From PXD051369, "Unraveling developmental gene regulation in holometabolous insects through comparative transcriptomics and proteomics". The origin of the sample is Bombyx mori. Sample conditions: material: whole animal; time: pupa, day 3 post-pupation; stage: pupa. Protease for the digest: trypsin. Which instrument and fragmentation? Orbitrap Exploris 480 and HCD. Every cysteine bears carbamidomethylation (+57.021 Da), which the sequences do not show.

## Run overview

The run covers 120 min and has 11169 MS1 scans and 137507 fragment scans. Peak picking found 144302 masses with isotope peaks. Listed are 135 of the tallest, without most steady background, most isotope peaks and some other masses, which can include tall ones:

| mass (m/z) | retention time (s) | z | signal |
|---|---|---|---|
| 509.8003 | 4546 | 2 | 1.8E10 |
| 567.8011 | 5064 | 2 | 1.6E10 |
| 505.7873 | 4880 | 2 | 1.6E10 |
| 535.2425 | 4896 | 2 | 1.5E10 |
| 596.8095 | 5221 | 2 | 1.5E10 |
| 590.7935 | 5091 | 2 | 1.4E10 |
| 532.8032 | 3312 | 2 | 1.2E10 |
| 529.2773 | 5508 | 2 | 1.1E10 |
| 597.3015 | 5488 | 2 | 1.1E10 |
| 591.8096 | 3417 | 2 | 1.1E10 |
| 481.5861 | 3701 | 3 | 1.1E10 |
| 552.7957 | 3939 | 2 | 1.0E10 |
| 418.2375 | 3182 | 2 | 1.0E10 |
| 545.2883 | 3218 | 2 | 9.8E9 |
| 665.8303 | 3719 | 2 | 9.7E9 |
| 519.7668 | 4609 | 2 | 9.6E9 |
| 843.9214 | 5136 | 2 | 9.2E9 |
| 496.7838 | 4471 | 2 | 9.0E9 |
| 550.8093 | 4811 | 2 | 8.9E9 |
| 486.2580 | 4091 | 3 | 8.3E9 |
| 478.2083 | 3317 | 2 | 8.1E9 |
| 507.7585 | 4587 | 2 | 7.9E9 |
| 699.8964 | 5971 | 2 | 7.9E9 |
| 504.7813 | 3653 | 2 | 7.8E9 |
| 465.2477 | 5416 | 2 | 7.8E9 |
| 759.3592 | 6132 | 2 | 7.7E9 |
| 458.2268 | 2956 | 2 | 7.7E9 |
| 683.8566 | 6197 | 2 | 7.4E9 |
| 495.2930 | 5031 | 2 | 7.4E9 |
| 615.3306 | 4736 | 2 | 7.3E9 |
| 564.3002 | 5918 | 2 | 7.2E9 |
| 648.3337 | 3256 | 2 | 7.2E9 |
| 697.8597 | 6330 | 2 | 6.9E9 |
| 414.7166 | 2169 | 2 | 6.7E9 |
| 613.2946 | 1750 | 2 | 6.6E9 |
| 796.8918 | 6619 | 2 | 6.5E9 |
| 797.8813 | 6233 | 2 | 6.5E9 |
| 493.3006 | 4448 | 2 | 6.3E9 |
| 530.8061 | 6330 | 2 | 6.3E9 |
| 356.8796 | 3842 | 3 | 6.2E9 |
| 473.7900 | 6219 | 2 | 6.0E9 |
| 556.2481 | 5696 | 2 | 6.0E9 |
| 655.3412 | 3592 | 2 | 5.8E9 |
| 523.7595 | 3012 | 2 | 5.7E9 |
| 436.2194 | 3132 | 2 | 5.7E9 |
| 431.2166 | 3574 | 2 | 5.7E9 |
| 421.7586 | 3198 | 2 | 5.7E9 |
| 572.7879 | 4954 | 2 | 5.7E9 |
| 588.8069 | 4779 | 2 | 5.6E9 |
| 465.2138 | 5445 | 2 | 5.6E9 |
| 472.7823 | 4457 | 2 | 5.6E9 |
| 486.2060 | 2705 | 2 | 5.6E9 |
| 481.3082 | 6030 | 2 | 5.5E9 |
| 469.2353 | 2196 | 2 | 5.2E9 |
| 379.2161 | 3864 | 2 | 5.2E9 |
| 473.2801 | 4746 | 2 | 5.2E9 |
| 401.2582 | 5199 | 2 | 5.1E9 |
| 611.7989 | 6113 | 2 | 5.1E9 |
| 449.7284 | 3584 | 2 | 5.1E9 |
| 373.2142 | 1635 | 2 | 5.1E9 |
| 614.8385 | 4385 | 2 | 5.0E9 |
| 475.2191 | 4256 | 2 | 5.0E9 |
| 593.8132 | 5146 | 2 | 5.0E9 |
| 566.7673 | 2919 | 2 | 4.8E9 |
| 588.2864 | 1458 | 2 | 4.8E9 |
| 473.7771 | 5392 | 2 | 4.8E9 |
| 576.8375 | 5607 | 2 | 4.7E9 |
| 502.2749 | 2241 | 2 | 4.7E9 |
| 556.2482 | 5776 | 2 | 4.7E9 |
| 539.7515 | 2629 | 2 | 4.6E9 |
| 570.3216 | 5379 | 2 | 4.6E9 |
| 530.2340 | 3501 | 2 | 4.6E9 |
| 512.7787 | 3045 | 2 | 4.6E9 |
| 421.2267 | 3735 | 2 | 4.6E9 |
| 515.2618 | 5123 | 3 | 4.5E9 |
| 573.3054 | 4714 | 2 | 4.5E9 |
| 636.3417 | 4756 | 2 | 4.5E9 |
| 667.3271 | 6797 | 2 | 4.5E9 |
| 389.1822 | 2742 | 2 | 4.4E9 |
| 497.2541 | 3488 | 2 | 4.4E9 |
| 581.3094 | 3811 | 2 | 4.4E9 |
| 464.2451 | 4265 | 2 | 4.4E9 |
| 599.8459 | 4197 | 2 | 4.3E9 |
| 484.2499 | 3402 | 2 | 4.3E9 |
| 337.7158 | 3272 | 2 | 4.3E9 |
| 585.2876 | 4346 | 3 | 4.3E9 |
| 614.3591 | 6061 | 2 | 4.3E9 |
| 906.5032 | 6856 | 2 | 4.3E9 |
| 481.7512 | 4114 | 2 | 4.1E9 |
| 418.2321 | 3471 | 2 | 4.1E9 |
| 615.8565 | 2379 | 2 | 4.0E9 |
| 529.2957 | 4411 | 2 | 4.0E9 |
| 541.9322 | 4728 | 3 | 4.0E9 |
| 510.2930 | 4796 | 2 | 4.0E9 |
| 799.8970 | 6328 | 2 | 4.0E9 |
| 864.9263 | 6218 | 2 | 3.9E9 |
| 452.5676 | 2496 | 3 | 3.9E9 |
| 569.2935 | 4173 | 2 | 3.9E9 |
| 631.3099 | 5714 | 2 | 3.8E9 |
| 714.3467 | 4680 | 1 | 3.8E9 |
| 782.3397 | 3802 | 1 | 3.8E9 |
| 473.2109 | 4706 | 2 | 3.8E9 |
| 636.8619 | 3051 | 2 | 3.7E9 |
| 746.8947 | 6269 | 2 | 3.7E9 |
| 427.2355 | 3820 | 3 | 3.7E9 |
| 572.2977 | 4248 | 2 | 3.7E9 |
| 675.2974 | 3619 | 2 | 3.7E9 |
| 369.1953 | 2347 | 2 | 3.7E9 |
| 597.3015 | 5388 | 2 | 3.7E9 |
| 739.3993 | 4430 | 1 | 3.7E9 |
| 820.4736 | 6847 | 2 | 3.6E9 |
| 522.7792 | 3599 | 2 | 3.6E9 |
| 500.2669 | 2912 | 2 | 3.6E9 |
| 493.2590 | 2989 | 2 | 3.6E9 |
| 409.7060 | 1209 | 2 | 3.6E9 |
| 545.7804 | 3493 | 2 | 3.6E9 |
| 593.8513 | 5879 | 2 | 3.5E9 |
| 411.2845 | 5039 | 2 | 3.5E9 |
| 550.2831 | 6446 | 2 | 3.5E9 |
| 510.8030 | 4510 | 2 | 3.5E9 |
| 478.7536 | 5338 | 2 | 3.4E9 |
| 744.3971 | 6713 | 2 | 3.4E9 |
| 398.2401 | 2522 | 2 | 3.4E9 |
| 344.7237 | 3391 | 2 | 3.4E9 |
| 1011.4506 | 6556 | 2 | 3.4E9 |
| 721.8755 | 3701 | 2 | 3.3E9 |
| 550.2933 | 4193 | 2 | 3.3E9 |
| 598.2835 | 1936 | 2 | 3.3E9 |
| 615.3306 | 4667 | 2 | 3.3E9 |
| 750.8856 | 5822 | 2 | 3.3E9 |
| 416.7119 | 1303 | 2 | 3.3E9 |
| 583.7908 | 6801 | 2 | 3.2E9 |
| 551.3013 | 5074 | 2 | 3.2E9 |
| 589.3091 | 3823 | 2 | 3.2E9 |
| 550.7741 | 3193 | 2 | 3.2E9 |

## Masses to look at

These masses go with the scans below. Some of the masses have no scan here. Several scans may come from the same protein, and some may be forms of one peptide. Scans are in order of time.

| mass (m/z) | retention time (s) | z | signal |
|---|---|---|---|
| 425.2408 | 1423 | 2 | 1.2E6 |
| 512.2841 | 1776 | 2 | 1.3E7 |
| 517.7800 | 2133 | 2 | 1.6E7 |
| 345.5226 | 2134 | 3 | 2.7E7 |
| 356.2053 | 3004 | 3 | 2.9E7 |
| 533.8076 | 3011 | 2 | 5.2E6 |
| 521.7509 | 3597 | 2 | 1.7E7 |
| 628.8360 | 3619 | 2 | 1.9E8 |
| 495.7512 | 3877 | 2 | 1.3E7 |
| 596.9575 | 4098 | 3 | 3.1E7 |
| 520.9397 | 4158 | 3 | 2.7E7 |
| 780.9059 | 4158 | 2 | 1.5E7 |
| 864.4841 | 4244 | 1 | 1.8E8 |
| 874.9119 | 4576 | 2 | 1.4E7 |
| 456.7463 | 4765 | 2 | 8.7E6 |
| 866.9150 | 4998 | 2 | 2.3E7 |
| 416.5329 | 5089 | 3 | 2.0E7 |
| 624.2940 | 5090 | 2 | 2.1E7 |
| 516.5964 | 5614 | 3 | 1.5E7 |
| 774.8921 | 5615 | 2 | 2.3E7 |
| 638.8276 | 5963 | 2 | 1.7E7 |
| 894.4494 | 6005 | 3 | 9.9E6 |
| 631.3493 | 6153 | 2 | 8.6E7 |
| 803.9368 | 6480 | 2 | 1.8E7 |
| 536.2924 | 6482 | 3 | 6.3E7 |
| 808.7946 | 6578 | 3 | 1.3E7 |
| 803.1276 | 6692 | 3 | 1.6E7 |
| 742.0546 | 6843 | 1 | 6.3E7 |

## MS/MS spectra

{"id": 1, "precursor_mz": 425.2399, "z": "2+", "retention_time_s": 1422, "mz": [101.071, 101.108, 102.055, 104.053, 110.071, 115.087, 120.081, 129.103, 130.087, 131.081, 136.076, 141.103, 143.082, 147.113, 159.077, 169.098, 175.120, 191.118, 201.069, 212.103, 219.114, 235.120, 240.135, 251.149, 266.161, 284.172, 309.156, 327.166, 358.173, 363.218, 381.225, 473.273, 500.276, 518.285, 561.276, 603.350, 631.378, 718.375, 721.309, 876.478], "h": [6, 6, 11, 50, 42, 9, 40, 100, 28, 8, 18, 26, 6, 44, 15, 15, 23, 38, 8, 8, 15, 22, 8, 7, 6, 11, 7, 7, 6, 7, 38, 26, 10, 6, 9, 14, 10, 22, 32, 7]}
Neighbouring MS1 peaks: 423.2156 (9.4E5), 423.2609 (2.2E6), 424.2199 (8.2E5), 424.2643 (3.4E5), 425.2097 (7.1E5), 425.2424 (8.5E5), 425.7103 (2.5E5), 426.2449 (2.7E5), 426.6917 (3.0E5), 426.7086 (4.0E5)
Best candidate: AFLHPHK
Certainty: 99%
Peaks accounted for: 101.11: Imm-K; 110.07: Imm-H; 120.08: Imm-F; 129.10: y1-H2O; 130.09: y1-NH3; 147.11: y1; 191.12: a2; 219.11: b2; 266.16: y2-H2O; 284.17: y2; 381.23: y3; 500.28: y4-H2O; 518.29: y4

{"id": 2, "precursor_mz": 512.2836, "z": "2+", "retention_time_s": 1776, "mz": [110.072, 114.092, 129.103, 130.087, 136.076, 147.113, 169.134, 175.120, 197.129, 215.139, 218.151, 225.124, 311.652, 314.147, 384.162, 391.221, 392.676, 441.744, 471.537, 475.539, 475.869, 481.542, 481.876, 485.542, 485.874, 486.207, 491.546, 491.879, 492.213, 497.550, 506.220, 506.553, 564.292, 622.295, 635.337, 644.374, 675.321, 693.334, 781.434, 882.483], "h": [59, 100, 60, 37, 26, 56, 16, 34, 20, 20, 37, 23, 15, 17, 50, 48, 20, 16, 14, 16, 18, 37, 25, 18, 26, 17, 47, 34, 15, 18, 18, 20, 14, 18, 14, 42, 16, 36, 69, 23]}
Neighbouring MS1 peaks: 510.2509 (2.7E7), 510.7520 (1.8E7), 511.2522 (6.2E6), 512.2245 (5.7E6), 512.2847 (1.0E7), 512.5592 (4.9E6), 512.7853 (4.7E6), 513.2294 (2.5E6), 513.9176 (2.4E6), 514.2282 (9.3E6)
Best candidate: no peptide assigned

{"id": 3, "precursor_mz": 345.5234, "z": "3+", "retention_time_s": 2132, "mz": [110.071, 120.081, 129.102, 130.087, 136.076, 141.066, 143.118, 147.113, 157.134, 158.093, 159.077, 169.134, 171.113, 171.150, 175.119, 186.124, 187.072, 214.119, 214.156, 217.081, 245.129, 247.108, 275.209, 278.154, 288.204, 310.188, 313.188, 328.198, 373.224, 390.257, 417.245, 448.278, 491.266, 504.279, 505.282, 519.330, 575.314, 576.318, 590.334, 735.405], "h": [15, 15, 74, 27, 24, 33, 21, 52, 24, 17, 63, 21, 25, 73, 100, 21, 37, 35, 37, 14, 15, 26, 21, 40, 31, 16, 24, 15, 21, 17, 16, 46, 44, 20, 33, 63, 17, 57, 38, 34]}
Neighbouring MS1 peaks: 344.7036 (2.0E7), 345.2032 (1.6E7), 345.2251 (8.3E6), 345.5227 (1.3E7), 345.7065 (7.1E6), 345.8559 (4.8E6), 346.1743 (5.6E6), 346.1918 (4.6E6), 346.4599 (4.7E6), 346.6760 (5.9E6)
Best candidate: LGESEPFKK
Certainty: 99%
Peaks accounted for: 120.08: Imm-F; 129.10: y1-H2O; 130.09: y1-NH3; 143.12: a2; 147.11: y1; 171.11: b2; 275.21: y2; 519.33: y4; 735.41: y6

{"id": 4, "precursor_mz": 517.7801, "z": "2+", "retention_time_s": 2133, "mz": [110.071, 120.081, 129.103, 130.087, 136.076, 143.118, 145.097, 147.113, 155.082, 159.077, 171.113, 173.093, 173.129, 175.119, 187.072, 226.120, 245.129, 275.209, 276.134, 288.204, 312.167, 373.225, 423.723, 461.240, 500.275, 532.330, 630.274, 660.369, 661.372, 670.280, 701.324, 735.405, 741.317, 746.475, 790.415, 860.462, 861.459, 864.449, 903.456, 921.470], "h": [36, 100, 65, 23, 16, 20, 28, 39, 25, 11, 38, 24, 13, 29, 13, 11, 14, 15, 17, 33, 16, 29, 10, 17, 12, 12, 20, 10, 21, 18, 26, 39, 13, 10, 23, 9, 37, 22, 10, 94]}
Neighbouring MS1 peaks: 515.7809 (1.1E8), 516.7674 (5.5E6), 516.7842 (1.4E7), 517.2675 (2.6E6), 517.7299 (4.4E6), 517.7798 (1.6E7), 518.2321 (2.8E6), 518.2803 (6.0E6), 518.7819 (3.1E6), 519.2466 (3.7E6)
The same neutral mass as scan 3, in a different charge state and at about the same time. Recurring here: scan 3's b2, y1, y2 and y6.
Best candidate: LGESEPFKK
Certainty: 99%
Peaks accounted for: 120.08: Imm-F; 129.10: y1-H2O; 130.09: y1-NH3; 143.12: a2; 147.11: y1; 159.08: GE-CO internal; 171.11: b2; 187.07: GE internal; 245.13: PF internal; 275.21: y2; 373.23: PFK internal; 423.72: y7-H2O^2+; 461.24: y8^2+; 735.41: y6; 864.45: y7; 903.46: y8-H2O; 921.47: y8

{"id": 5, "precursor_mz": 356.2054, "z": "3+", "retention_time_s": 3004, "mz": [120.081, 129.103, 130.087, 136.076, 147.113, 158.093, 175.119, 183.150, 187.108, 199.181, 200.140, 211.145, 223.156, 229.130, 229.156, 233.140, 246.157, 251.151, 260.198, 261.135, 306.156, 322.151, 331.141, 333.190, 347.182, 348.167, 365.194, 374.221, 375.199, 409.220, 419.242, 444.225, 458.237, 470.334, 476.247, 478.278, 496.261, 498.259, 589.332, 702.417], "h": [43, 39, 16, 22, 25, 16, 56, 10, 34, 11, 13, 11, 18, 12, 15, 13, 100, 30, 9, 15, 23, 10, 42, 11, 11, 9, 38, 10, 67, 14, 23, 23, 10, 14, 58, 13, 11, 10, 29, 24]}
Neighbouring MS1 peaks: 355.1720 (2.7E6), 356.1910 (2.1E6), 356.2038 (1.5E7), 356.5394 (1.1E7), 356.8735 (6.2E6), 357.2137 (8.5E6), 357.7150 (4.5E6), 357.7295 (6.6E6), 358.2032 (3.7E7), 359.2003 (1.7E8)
Best candidate: NLHILTEAR
Certainty: 99%
Peaks accounted for: 158.09: y1-NH3; 175.12: y1; 200.14: a2; 223.16: LH-CO internal; 229.13: y2-NH3; 246.16: y2; 251.15: LH internal; 347.18: b3-H2O; 348.17: b3-NH3; 365.19: b3; 375.20: y3; 458.24: y4-H2O; 476.25: y4; 478.28: b4; 589.33: y5; 702.42: y6

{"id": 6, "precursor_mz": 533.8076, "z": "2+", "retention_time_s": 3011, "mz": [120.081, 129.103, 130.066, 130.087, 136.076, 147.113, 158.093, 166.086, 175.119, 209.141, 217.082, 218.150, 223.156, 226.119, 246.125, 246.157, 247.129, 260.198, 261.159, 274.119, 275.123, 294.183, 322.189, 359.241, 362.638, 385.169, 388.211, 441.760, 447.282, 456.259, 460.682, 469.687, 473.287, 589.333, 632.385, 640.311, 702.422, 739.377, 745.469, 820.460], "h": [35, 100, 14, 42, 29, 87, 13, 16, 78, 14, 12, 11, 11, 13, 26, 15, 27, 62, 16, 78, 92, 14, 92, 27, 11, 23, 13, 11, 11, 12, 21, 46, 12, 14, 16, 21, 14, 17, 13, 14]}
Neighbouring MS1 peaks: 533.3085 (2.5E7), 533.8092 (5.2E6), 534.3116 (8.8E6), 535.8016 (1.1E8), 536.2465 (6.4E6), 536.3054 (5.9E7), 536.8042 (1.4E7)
The same neutral mass as scan 5, at another charge and at about the same time. The peaks in common include scan 5's y1, y2, y5 and y6.
Best candidate: NLHILTEAR
Certainty: 90%
Peaks accounted for: 158.09: y1-NH3; 175.12: y1; 246.16: y2; 589.33: y5; 702.42: y6

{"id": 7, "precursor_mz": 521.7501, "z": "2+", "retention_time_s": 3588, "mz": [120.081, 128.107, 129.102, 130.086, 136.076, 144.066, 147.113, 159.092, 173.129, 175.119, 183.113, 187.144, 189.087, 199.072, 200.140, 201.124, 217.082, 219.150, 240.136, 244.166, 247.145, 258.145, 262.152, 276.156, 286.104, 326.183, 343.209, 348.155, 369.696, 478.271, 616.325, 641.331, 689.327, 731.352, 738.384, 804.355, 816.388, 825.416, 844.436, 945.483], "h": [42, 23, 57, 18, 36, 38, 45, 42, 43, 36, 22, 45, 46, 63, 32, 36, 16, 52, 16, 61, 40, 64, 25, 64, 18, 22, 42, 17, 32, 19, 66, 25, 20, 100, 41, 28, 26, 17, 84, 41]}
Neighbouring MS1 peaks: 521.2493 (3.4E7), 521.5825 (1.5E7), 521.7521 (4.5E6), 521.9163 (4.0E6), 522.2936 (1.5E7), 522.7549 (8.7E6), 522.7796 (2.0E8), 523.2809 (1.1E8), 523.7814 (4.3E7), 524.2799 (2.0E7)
Best candidate: DTSPYSFPK at M+1
Certainty: 99%
Peaks accounted for: 120.08: Imm-F; 129.10: y1-H2O; 130.09: y1-NH3; 136.08: Imm-Y; 147.11: y1; 189.09: a2; 199.07: b2-H2O; 217.08: b2; 244.17: y2; 286.10: b3-H2O; 348.16: SPY internal; 369.70: y6^2+; 478.27: y4; 641.33: y5; 738.38: y6; 825.42: y7

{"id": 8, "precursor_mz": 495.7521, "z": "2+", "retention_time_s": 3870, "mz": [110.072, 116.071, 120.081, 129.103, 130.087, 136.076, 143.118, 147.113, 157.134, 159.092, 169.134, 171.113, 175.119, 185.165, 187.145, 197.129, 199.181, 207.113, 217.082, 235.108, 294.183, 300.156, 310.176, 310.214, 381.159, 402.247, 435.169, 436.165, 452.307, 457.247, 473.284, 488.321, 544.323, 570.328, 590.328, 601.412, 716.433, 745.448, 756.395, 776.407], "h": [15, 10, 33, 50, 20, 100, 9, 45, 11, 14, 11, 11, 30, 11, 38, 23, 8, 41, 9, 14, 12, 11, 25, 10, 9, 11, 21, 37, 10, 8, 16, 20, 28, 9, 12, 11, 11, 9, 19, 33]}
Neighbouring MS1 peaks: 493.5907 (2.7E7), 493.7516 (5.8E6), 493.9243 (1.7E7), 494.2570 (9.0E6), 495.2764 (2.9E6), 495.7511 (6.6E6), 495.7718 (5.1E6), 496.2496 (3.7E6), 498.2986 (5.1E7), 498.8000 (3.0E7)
Best candidate: AYAVEYFK
Certainty: 99%
Peaks accounted for: 120.08: Imm-F; 129.10: y1-H2O; 130.09: y1-NH3; 136.08: Imm-Y; 147.11: y1; 207.11: a2; 235.11: b2; 294.18: y2; 300.16: AVE internal; 457.25: y3; 756.40: y6

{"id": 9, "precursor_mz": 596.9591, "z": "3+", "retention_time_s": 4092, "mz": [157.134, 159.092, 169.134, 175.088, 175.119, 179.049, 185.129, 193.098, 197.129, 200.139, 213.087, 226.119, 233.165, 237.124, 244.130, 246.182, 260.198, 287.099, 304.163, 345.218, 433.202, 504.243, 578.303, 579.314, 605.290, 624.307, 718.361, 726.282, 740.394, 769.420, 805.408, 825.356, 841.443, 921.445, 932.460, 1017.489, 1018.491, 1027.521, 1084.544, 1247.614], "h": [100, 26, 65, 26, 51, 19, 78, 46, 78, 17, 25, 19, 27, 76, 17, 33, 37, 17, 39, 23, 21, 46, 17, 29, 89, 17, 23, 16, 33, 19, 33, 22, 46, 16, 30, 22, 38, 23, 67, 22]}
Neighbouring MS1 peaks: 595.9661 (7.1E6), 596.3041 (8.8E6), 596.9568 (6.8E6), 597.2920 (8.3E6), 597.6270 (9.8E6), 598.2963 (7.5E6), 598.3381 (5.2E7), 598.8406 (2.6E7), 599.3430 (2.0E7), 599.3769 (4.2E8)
Best candidate: IAADGNYGWTHDEVLK
Certainty: 90%
Peaks accounted for: 157.13: a2; 159.09: Imm-W; 185.13: b2; 260.20: y2; 287.10: DGN internal; 624.31: y10^2+; 740.39: y6; 841.44: y7; 1027.52: y8; 1084.54: y9; 1247.61: y10

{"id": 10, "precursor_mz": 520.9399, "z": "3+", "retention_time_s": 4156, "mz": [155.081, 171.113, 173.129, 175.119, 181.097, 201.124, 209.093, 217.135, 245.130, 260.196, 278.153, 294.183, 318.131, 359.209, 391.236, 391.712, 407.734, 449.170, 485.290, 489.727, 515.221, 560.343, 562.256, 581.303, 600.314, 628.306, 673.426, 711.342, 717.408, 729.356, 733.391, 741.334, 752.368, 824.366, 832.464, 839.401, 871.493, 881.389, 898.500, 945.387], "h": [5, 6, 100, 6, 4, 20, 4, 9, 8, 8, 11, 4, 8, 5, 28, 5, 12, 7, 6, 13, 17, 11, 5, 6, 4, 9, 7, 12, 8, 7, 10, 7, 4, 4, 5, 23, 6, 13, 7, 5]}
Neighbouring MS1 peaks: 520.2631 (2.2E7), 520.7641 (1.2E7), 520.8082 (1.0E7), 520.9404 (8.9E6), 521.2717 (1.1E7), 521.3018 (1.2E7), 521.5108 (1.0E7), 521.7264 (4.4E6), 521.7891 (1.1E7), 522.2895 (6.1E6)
Best candidate: GRDGELTVENVPFK
Certainty: 90%
Peaks accounted for: 294.18: y2; 391.24: y3; 515.22: b5; 600.31: a6; 628.31: b6; 711.34: b7-H2O; 729.36: b7; 733.39: y6; 832.46: y7

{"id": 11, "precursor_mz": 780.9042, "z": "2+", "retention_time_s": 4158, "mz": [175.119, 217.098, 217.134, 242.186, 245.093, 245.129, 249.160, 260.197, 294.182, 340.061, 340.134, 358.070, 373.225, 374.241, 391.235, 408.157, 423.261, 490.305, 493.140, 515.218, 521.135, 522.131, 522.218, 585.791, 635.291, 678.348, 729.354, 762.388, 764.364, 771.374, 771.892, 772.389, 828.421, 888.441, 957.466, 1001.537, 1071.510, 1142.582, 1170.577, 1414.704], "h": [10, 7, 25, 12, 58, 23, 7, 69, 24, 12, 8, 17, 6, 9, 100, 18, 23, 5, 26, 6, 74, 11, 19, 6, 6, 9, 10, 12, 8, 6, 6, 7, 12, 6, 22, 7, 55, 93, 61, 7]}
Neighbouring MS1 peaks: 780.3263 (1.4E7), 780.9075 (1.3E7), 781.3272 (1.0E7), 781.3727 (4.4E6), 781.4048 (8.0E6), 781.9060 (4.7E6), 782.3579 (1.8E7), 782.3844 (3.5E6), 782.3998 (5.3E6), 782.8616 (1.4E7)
The same neutral mass as scan 10, in a different charge state and at about the same time. Recurring here: that scan's b5, b7, y2 and y3.
Best candidate: GRDGELTVENVPFK
Certainty: 99%
Peaks accounted for: 294.18: y2; 373.23: y3-H2O; 391.24: y3; 490.31: y4; 515.22: b5; 585.79: b11^2+; 729.35: b7; 772.39: p-NH3^2+; 828.42: b8; 957.47: b9; 1071.51: b10; 1142.58: a11; 1170.58: b11; 1414.70: b13

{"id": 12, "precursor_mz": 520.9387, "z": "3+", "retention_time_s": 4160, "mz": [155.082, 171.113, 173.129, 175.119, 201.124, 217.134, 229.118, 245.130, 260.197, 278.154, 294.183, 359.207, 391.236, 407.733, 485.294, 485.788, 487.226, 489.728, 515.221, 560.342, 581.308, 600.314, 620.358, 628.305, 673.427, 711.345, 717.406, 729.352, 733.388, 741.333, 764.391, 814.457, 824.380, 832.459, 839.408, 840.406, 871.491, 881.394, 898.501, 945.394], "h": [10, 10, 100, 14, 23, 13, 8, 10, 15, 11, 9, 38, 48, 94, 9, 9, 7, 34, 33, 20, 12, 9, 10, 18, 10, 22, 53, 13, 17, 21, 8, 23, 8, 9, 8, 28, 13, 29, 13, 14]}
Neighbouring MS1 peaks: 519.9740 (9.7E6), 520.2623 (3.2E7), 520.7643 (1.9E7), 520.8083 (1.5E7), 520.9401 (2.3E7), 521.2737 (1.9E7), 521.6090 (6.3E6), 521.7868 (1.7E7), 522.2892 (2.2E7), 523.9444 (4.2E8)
Same neutral mass as scan 11, in a different charge state and at about the same time. Shared peaks include that scan's b5, b7, y2 and y3.
Best candidate: GRDGELTVENVPFK
Certainty: 90%
Peaks accounted for: 294.18: y2; 391.24: y3; 487.23: a5; 515.22: b5; 600.31: a6; 628.31: b6; 711.35: b7-H2O; 729.35: b7; 733.39: y6; 832.46: y7

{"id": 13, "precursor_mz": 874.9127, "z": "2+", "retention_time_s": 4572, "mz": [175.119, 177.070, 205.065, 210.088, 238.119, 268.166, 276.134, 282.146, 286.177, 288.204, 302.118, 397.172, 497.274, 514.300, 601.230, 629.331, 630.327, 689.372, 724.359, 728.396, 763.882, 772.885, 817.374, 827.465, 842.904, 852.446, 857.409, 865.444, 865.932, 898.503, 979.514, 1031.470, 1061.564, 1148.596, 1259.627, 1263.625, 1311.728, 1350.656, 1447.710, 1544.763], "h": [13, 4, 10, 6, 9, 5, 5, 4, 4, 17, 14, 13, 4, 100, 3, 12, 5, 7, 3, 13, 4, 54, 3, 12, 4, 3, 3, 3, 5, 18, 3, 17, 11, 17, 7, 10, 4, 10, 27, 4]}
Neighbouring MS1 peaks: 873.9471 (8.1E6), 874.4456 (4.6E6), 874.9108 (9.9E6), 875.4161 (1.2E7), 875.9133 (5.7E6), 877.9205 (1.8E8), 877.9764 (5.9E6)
Best candidate: M(+15.99)GPPSDSYAVVDPELR
Certainty: 99%
Peaks accounted for: 175.12: y1; 177.07: a2; 205.07: b2; 238.12: b3-CH4SO; 282.15: PPS internal; 288.20: y2; 302.12: b3; 397.17: PPSD internal; 497.27: y4-NH3; 514.30: y4; 601.23: b6; 629.33: y5; 724.36: y13^2+; 728.40: y6; 763.88: y14-H2O^2+; 772.89: y14^2+; 827.47: y7; 898.50: y8; 1061.56: y9; 1148.60: y10; 1263.63: y11; 1350.66: y12; 1447.71: y13; 1544.76: y14

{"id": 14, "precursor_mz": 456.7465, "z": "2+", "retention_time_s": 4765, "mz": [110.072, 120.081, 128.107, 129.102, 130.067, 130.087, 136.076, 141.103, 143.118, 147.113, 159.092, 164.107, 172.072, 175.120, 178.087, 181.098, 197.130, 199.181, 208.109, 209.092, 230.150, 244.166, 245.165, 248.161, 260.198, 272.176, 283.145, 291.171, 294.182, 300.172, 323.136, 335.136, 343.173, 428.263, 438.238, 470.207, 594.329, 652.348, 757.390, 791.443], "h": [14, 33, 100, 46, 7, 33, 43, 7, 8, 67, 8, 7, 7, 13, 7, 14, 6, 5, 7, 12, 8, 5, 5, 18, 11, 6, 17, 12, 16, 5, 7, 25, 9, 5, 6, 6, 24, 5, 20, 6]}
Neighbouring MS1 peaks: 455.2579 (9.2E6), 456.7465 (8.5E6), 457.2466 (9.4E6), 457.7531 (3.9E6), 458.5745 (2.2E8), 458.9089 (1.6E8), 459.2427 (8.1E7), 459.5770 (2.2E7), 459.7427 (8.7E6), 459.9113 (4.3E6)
Best candidate: (+42.01)-LYGNYLK
Certainty: 90%
Peaks accounted for: 128.11: a1; 129.10: y1-H2O; 130.09: y1-NH3; 136.08: Imm-Y; 147.11: y1; 172.07: GN internal; 260.20: y2; 291.17: a2; 335.14: YGN internal; 594.33: y5; 757.39: y6

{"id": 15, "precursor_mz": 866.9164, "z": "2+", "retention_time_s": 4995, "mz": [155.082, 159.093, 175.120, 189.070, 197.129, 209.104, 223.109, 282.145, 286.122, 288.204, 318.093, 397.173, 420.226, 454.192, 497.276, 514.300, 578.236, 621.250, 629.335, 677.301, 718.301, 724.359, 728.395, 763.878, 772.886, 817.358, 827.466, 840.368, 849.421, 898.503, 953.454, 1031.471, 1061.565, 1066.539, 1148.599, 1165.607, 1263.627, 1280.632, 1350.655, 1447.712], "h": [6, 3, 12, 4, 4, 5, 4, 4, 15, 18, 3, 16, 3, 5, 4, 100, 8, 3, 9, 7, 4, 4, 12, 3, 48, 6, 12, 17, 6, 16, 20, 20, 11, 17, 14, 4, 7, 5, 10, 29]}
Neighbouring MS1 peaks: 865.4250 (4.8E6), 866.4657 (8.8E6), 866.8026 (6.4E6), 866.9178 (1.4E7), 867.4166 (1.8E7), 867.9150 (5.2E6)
Compared with scan 13, this peptide measures about 15.99 Da lighter. The peaks in common include scan 13's y8, y9, y10, y11, y12, y13, y13^2+ and y14^2+. Shifted by that mass: that scan's b2 to 189.07, b3 to 286.12.
Best candidate: MGPPSDSYAVVDPELR
Certainty: 99%
Peaks accounted for: 155.08: GP internal; 175.12: y1; 189.07: b2; 282.15: PPS internal; 286.12: b3; 288.20: y2; 397.17: PPSD internal; 497.28: y4-NH3; 514.30: y4; 621.25: PSDSYA internal; 724.36: y13^2+; 728.40: y6; 763.88: y14-H2O^2+; 772.89: y14^2+; 827.47: y7; 898.50: y8; 1061.57: y9; 1148.60: y10; 1263.63: y11; 1350.66: y12; 1447.71: y13

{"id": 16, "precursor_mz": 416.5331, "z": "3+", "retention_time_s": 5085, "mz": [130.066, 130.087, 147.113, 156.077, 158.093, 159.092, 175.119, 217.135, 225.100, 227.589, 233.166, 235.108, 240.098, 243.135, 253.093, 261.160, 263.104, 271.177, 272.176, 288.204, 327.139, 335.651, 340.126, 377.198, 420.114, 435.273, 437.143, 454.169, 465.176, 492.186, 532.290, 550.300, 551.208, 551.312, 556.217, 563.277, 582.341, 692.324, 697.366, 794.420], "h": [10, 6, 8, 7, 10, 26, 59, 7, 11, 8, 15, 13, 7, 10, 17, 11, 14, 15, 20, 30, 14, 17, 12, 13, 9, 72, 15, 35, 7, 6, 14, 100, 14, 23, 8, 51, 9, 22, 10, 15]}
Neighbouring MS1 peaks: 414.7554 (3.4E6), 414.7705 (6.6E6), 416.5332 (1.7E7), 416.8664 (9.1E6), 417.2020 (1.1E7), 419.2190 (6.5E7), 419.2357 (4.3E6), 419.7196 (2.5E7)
Best candidate: NSHDPFDFLR
Certainty: 99%
Peaks accounted for: 158.09: y1-NH3; 175.12: y1; 225.10: SH internal; 227.59: b4^2+; 233.17: FL-CO internal; 235.11: FD-CO internal; 253.09: HD internal; 261.16: FL internal; 263.10: FD internal; 271.18: y2-NH3; 288.20: y2; 340.13: SHD internal; 435.27: y3; 437.14: b4-NH3; 454.17: b4; 532.29: y4-H2O; 550.30: y4; 697.37: y5; 794.42: y6

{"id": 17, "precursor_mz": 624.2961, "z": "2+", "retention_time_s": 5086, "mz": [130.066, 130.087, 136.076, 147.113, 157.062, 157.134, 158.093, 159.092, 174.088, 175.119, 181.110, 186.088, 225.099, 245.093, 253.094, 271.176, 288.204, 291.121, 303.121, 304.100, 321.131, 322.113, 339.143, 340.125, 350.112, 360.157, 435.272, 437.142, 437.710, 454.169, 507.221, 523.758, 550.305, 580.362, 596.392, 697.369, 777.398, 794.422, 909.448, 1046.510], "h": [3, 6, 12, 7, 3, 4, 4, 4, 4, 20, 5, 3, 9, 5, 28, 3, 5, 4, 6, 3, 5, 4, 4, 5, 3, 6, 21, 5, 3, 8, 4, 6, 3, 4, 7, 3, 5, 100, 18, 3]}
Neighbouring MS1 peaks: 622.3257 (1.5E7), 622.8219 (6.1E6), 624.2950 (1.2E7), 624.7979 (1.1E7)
Same neutral mass as scan 16, in a different charge state and at about the same time. Recurring here: that scan's b4, y1, y2, y3, y4, y5 and y6.
Best candidate: NSHDPFDFLR
Certainty: 99%
Peaks accounted for: 158.09: y1-NH3; 174.09: a2; 175.12: y1; 225.10: SH internal; 253.09: HD internal; 271.18: y2-NH3; 288.20: y2; 321.13: b3-H2O; 322.11: b3-NH3; 339.14: b3; 340.13: SHD internal; 360.16: DPF internal; 435.27: y3; 437.14: b4-NH3; 454.17: b4; 507.22: PFDF internal; 523.76: y8^2+; 550.31: y4; 697.37: y5; 777.40: y6-NH3; 794.42: y6; 909.45: y7; 1046.51: y8

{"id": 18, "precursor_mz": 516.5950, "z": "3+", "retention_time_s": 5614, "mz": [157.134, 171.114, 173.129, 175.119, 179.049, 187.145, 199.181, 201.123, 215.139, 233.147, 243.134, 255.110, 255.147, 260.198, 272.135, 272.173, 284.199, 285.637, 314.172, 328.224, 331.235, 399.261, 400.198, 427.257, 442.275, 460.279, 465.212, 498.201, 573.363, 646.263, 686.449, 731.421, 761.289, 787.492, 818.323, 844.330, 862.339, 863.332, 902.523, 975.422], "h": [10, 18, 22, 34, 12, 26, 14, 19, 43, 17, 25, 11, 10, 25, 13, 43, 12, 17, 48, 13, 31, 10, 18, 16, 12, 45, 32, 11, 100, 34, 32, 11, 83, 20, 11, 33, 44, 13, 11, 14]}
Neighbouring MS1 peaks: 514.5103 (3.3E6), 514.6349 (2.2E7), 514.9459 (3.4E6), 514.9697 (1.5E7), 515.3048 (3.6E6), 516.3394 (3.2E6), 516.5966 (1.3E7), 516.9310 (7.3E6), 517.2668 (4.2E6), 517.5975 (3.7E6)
Best candidate: DRQDMDTLLEAIK
Certainty: 99%
Peaks accounted for: 187.15: TL-CO internal; 215.14: TL internal; 243.13: LE internal; 255.11: b2-NH3; 260.20: y2; 272.14: b2; 314.17: LEA internal; 328.22: TLL internal; 331.24: y3; 400.20: b3; 427.26: LLEA internal; 460.28: y4; 498.20: b4-NH3; 573.36: y5; 646.26: b5; 686.45: y6; 761.29: b6; 787.49: y7; 844.33: b7-H2O; 862.34: b7; 902.52: y8; 975.42: b8

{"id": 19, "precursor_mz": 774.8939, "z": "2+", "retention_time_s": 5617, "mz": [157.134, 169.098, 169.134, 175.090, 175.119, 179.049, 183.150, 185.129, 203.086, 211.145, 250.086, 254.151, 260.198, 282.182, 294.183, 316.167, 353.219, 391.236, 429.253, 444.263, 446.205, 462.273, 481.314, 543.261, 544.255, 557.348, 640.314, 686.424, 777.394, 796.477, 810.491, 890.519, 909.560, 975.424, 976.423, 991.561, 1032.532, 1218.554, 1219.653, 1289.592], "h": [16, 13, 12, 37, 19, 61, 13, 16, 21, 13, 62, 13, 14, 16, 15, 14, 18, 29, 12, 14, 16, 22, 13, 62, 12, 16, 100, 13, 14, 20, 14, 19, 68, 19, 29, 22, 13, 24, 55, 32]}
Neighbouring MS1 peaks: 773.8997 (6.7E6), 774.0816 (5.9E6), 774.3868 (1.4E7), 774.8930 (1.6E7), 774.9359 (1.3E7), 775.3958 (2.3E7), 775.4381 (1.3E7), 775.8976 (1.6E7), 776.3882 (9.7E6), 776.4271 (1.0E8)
Best candidate: DRQDMDTLLEAIK at M+1
Certainty: 40%
Peaks accounted for: 260.20: y2; 975.42: b8; 976.42: b8 isotope

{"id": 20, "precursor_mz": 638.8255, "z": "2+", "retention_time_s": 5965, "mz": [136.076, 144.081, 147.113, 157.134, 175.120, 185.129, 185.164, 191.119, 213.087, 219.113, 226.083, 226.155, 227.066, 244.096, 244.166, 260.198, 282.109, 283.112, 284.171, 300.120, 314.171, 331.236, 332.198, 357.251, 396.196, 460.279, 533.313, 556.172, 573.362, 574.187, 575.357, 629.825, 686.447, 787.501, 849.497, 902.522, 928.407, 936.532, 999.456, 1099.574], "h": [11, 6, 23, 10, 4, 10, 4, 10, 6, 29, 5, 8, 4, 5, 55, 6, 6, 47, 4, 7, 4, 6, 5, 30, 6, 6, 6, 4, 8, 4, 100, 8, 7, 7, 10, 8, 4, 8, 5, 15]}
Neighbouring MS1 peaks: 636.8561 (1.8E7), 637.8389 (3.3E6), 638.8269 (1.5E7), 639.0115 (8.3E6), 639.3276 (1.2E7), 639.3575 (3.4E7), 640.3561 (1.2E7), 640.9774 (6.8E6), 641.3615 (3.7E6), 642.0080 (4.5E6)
Compared with scan 18, this peptide measures about 271.13 Da lighter. Shared peaks include scan 18's y2, y3, y4, y5, y6, y7 and y8.
Best candidate: QDMDTLLEAIK
Certainty: 99%
Peaks accounted for: 147.11: y1; 226.08: b2-H2O; 227.07: b2-NH3; 244.10: b2; 260.20: y2; 314.17: LEA internal; 331.24: y3; 460.28: y4; 573.36: y5; 574.19: b5-NH3; 629.83: p-H2O^2+; 686.45: y6; 787.50: y7; 902.52: y8; 928.41: b8-H2O; 999.46: b9-H2O

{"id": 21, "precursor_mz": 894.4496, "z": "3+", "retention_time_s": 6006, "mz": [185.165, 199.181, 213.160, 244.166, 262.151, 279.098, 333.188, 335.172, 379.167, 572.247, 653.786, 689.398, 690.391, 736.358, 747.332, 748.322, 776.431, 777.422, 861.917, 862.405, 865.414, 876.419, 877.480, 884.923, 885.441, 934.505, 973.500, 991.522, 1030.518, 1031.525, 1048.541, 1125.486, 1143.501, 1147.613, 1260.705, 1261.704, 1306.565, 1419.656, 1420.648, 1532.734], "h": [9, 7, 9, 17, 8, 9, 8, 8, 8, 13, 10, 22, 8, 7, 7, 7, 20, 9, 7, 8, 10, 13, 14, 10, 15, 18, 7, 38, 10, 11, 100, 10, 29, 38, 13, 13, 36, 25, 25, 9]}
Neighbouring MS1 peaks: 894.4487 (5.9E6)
Best candidate: GHTTPLEEYDYIIVGGGTSGSVLASR at M+2
Certainty: 99%
Peaks accounted for: 185.17: IV-CO internal; 213.16: IV internal; 262.15: y2; 279.10: YD internal; 333.19: y3; 572.25: b10^2+; 653.79: b11^2+; 689.40: y7; 736.36: b7; 776.43: y8; 865.41: b8; 877.48: y9; 934.51: y10; 973.50: y11-H2O; 991.52: y11; 1030.52: y12-H2O; 1031.53: y12-NH3; 1048.54: y12; 1125.49: b10-H2O; 1143.50: b10; 1147.61: y13; 1260.71: y14; 1261.70: y14 isotope; 1306.57: b11; 1419.66: b12; 1420.65: b12 isotope; 1532.73: b13

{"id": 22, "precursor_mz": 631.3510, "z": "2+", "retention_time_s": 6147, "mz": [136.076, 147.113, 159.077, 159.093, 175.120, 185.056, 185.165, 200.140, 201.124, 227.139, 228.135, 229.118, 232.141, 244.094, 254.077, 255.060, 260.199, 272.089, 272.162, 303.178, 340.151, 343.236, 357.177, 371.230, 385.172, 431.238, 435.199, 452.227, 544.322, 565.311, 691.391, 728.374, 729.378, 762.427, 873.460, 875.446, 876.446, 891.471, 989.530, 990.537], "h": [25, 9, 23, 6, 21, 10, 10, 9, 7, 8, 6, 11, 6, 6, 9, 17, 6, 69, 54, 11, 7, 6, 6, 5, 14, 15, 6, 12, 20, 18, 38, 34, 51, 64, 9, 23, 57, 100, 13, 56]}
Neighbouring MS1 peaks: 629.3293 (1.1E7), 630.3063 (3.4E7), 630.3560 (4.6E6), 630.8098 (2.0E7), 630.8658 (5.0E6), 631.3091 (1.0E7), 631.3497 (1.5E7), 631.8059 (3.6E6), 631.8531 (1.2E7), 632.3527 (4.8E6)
Best candidate: TGLVEAFLQAGR
Certainty: 99%
Peaks accounted for: 159.08: b2; 175.12: y1; 201.12: VE-CO internal; 229.12: VE internal; 232.14: y2; 272.16: b3; 303.18: y3; 343.24: a4; 371.23: b4; 431.24: y4; 544.32: y5; 691.39: y6; 762.43: y7; 873.46: y8-H2O; 891.47: y8; 990.54: y9

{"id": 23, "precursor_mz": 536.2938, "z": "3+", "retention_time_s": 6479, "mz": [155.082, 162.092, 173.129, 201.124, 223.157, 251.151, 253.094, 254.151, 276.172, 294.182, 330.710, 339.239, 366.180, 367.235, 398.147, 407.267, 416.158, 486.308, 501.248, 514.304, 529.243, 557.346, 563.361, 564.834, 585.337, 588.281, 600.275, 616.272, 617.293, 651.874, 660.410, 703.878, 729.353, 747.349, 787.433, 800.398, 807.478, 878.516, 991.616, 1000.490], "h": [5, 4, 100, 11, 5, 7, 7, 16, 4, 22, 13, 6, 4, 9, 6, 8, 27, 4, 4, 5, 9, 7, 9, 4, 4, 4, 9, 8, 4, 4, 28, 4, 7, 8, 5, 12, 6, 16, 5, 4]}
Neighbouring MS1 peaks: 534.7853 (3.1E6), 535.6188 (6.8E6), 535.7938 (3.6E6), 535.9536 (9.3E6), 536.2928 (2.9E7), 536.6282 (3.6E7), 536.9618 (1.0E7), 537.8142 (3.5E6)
Best candidate: SLYDHIAFPGVIFK
Certainty: 99%
Peaks accounted for: 155.08: PG internal; 173.13: a2; 201.12: b2; 223.16: HI-CO internal; 251.15: HI internal; 253.09: DH internal; 254.15: PGV internal; 276.17: y2-H2O; 294.18: y2; 330.71: y6^2+; 366.18: DHI internal; 367.24: PGVI internal; 407.27: y3; 416.16: YDH internal; 514.30: PGVIF internal; 529.24: LYDH internal; 563.36: y5; 564.83: y10^2+; 588.28: a5; 616.27: b5; 660.41: y6; 703.88: y12^2+; 729.35: b6; 800.40: b7; 807.48: y7; 878.52: y8

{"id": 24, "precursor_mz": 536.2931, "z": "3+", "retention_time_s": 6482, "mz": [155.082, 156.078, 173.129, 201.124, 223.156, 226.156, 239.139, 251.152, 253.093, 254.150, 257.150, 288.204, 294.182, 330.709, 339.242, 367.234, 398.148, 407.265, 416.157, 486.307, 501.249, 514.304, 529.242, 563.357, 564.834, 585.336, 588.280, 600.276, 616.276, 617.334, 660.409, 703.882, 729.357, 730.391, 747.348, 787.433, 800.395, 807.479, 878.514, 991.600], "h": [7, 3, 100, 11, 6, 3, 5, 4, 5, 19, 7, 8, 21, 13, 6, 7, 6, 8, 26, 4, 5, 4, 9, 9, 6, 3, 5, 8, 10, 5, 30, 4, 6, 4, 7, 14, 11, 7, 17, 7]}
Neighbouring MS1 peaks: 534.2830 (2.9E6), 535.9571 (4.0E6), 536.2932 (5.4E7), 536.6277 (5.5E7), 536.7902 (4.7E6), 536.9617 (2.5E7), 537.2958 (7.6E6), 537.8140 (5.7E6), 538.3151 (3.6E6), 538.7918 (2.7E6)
Same precursor as scan 23 and at about the same time. The peaks in common include scan 23's y3, y5, y6, y6^2+, y7, y8, y10^2+ and y12^2+.
Best candidate: SLYDHIAFPGVIFK
Certainty: 99%
Peaks accounted for: 155.08: PG internal; 173.13: a2; 201.12: b2; 223.16: HI-CO internal; 251.15: HI internal; 253.09: DH internal; 254.15: PGV internal; 294.18: y2; 330.71: y6^2+; 367.23: PGVI internal; 407.27: y3; 416.16: YDH internal; 514.30: PGVIF internal; 529.24: LYDH internal; 563.36: y5; 564.83: y10^2+; 588.28: a5; 616.28: b5; 660.41: y6; 703.88: y12^2+; 729.36: b6; 800.40: b7; 807.48: y7; 878.51: y8; 991.60: y9

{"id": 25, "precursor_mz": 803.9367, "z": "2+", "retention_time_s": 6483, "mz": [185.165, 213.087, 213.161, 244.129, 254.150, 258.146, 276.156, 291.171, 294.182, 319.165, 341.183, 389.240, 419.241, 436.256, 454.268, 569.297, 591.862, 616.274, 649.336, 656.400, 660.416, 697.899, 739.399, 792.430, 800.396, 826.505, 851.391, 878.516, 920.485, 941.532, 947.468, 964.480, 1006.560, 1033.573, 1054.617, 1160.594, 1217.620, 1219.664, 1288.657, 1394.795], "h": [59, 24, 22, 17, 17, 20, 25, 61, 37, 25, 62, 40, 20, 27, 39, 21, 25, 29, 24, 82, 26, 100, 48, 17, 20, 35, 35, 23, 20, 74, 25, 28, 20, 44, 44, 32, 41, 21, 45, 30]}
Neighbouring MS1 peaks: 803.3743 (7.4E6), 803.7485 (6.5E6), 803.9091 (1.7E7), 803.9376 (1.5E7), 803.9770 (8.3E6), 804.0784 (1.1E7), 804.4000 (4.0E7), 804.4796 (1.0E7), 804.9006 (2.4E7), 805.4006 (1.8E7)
Same neutral mass as scan 23, in a different charge state and at about the same time. Recurring here: scan 23's b5, b7, y2, y6 and y8.
Best candidate: SLYDHIAFPGVIFK
Certainty: 90%
Peaks accounted for: 294.18: y2; 616.27: b5; 660.42: y6; 800.40: b7; 878.52: y8; 947.47: b8

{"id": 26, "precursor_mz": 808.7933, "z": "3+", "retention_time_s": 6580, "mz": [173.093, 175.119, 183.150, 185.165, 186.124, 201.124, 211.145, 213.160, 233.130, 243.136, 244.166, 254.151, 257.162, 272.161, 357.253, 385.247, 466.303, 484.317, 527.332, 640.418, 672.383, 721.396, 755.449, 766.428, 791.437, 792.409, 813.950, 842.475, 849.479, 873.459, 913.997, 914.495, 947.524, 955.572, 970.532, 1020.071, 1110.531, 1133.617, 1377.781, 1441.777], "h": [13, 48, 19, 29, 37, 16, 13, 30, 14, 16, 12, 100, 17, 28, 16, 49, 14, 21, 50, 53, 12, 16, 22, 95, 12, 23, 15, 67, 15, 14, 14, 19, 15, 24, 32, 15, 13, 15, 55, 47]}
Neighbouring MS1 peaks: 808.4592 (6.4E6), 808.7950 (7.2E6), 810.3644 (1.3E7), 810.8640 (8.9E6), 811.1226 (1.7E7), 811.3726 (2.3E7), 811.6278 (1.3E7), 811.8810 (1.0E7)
Best candidate: ATVLVIEAGKPEM(+15.99)LISDIPALAR at M+1
Certainty: 95%
Peaks accounted for: 173.09: b2; 175.12: y1; 183.15: IP-CO internal; 185.17: VL-CO internal; 186.12: GK internal; 201.12: TV internal; 211.15: IP internal; 213.16: VL internal; 243.14: IE internal; 244.17: a3; 254.15: b3-H2O; 257.16: AGK internal; 272.16: b3; 357.25: a4; 385.25: b4; 466.30: b5-H2O; 484.32: b5; 527.33: y5; 640.42: y6; 721.40: y13^2+; 755.45: y7; 813.95: y15^2+; 842.48: y8; 849.48: y16^2+; 914.00: y17^2+; 914.50: y17^2+ isotope; 955.57: y9; 970.53: y18^2+; 1020.07: y19^2+; 1377.78: y13-CH4SO; 1441.78: y13

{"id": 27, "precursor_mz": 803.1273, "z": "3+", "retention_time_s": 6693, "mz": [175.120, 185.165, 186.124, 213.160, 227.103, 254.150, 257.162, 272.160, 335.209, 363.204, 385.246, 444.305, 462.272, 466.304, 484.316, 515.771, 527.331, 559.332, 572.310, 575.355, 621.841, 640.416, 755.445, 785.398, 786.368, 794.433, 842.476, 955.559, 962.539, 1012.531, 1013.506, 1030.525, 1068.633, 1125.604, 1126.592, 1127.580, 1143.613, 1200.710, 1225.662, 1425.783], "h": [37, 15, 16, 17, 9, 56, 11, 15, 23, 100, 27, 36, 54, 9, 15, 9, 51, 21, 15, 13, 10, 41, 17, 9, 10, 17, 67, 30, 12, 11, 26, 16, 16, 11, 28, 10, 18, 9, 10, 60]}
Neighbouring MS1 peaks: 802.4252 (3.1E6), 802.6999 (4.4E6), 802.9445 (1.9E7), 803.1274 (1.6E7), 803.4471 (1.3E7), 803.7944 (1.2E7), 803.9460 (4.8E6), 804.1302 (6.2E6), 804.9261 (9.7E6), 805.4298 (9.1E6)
Best candidate: ATVLVIEAGKPEMLISDIPALAR
Certainty: 99%
Peaks accounted for: 175.12: y1; 185.17: VL-CO internal; 186.12: GK internal; 213.16: VL internal; 227.10: PE internal; 254.15: b3-H2O; 257.16: AGK internal; 272.16: b3; 385.25: b4; 466.30: b5-H2O; 484.32: b5; 527.33: y5; 640.42: y6; 755.45: y7; 842.48: y8; 955.56: y9; 962.54: y18^2+; 1425.78: y13

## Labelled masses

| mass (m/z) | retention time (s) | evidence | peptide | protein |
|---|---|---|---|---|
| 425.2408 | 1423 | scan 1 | AFLHPHK | Glucose-methanol-choline oxidoreductase N-terminal domain-containing protein (A0A8R1WIU0) |
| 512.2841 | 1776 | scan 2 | unlabelled | - |
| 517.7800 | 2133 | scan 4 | LGESEPFKK | Glucose-methanol-choline oxidoreductase N-terminal domain-containing protein (A0A8R1WIU0) |
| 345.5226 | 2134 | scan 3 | LGESEPFKK | Glucose-methanol-choline oxidoreductase N-terminal domain-containing protein (A0A8R1WIU0) |
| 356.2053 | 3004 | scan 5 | NLHILTEAR | Glucose-methanol-choline oxidoreductase N-terminal domain-containing protein (A0A8R1WIU0) |
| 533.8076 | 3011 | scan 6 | NLHILTEAR | Glucose-methanol-choline oxidoreductase N-terminal domain-containing protein (A0A8R1WIU0) |
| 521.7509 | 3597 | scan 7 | DTSPYSFPK at M+1 | Glucose-methanol-choline oxidoreductase N-terminal domain-containing protein (A0A8R1WIU0) |
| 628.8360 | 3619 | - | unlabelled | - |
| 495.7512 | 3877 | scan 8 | AYAVEYFK | Glucose-methanol-choline oxidoreductase N-terminal domain-containing protein (A0A8R1WIU0) |
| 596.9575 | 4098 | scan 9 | IAADGNYGWTHDEVLK | Glucose-methanol-choline oxidoreductase N-terminal domain-containing protein (A0A8R1WIU0) |
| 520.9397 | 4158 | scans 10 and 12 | GRDGELTVENVPFK | Glucose-methanol-choline oxidoreductase N-terminal domain-containing protein (A0A8R1WIU0) |
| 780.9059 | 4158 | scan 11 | GRDGELTVENVPFK | Glucose-methanol-choline oxidoreductase N-terminal domain-containing protein (A0A8R1WIU0) |
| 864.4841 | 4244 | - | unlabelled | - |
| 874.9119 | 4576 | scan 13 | M(+15.99)GPPSDSYAVVDPELR | Glucose-methanol-choline oxidoreductase N-terminal domain-containing protein (A0A8R1WIU0) |
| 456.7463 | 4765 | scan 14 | (+42.01)-LYGNYLK | Glucose-methanol-choline oxidoreductase N-terminal domain-containing protein (A0A8R1WIU0) |
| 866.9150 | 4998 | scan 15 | MGPPSDSYAVVDPELR | Glucose-methanol-choline oxidoreductase N-terminal domain-containing protein (A0A8R1WIU0) |
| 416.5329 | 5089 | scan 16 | NSHDPFDFLR | Glucose-methanol-choline oxidoreductase N-terminal domain-containing protein (A0A8R1WIU0) |
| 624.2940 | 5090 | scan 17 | NSHDPFDFLR | Glucose-methanol-choline oxidoreductase N-terminal domain-containing protein (A0A8R1WIU0) |
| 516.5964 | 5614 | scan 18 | DRQDMDTLLEAIK | Glucose-methanol-choline oxidoreductase N-terminal domain-containing protein (A0A8R1WIU0) |
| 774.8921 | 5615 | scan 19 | DRQDMDTLLEAIK at M+1 (only a guess) | Glucose-methanol-choline oxidoreductase N-terminal domain-containing protein (A0A8R1WIU0), if the peptide is right |
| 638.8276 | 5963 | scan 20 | QDMDTLLEAIK | Glucose-methanol-choline oxidoreductase N-terminal domain-containing protein (A0A8R1WIU0) |
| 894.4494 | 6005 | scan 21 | GHTTPLEEYDYIIVGGGTSGSVLASR at M+2 | Glucose-methanol-choline oxidoreductase N-terminal domain-containing protein (A0A8R1WIU0) |
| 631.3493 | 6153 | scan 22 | TGLVEAFLQAGR | Glucose-methanol-choline oxidoreductase N-terminal domain-containing protein (A0A8R1WIU0) |
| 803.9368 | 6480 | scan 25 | SLYDHIAFPGVIFK | Glucose-methanol-choline oxidoreductase N-terminal domain-containing protein (A0A8R1WIU0) |
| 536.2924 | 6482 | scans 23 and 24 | SLYDHIAFPGVIFK | Glucose-methanol-choline oxidoreductase N-terminal domain-containing protein (A0A8R1WIU0) |
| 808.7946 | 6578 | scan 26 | ATVLVIEAGKPEM(+15.99)LISDIPALAR at M+1 | Glucose-methanol-choline oxidoreductase N-terminal domain-containing protein (A0A8R1WIU0) |
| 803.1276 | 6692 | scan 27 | ATVLVIEAGKPEMLISDIPALAR | Glucose-methanol-choline oxidoreductase N-terminal domain-containing protein (A0A8R1WIU0) |
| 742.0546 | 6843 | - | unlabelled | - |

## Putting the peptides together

- Scans 1, 3, 4, 5, 6, 7, 8, 9, 10, 11, 12, 13, 14, 15, 16, 17, 18, 20, 21, 22, 23, 24, 25, 26 and 27: 16 peptides of Glucose-methanol-choline oxidoreductase N-terminal domain-containing protein (A0A8R1WIU0). These scans cover residues 118-127, 135-160, 168-190, 248-263, 283-308, 345-351, 355-363, 376-383, 436-449, 565-593, 598-606 and 650-665 of its 712 residues. Scan 19 may belong here too.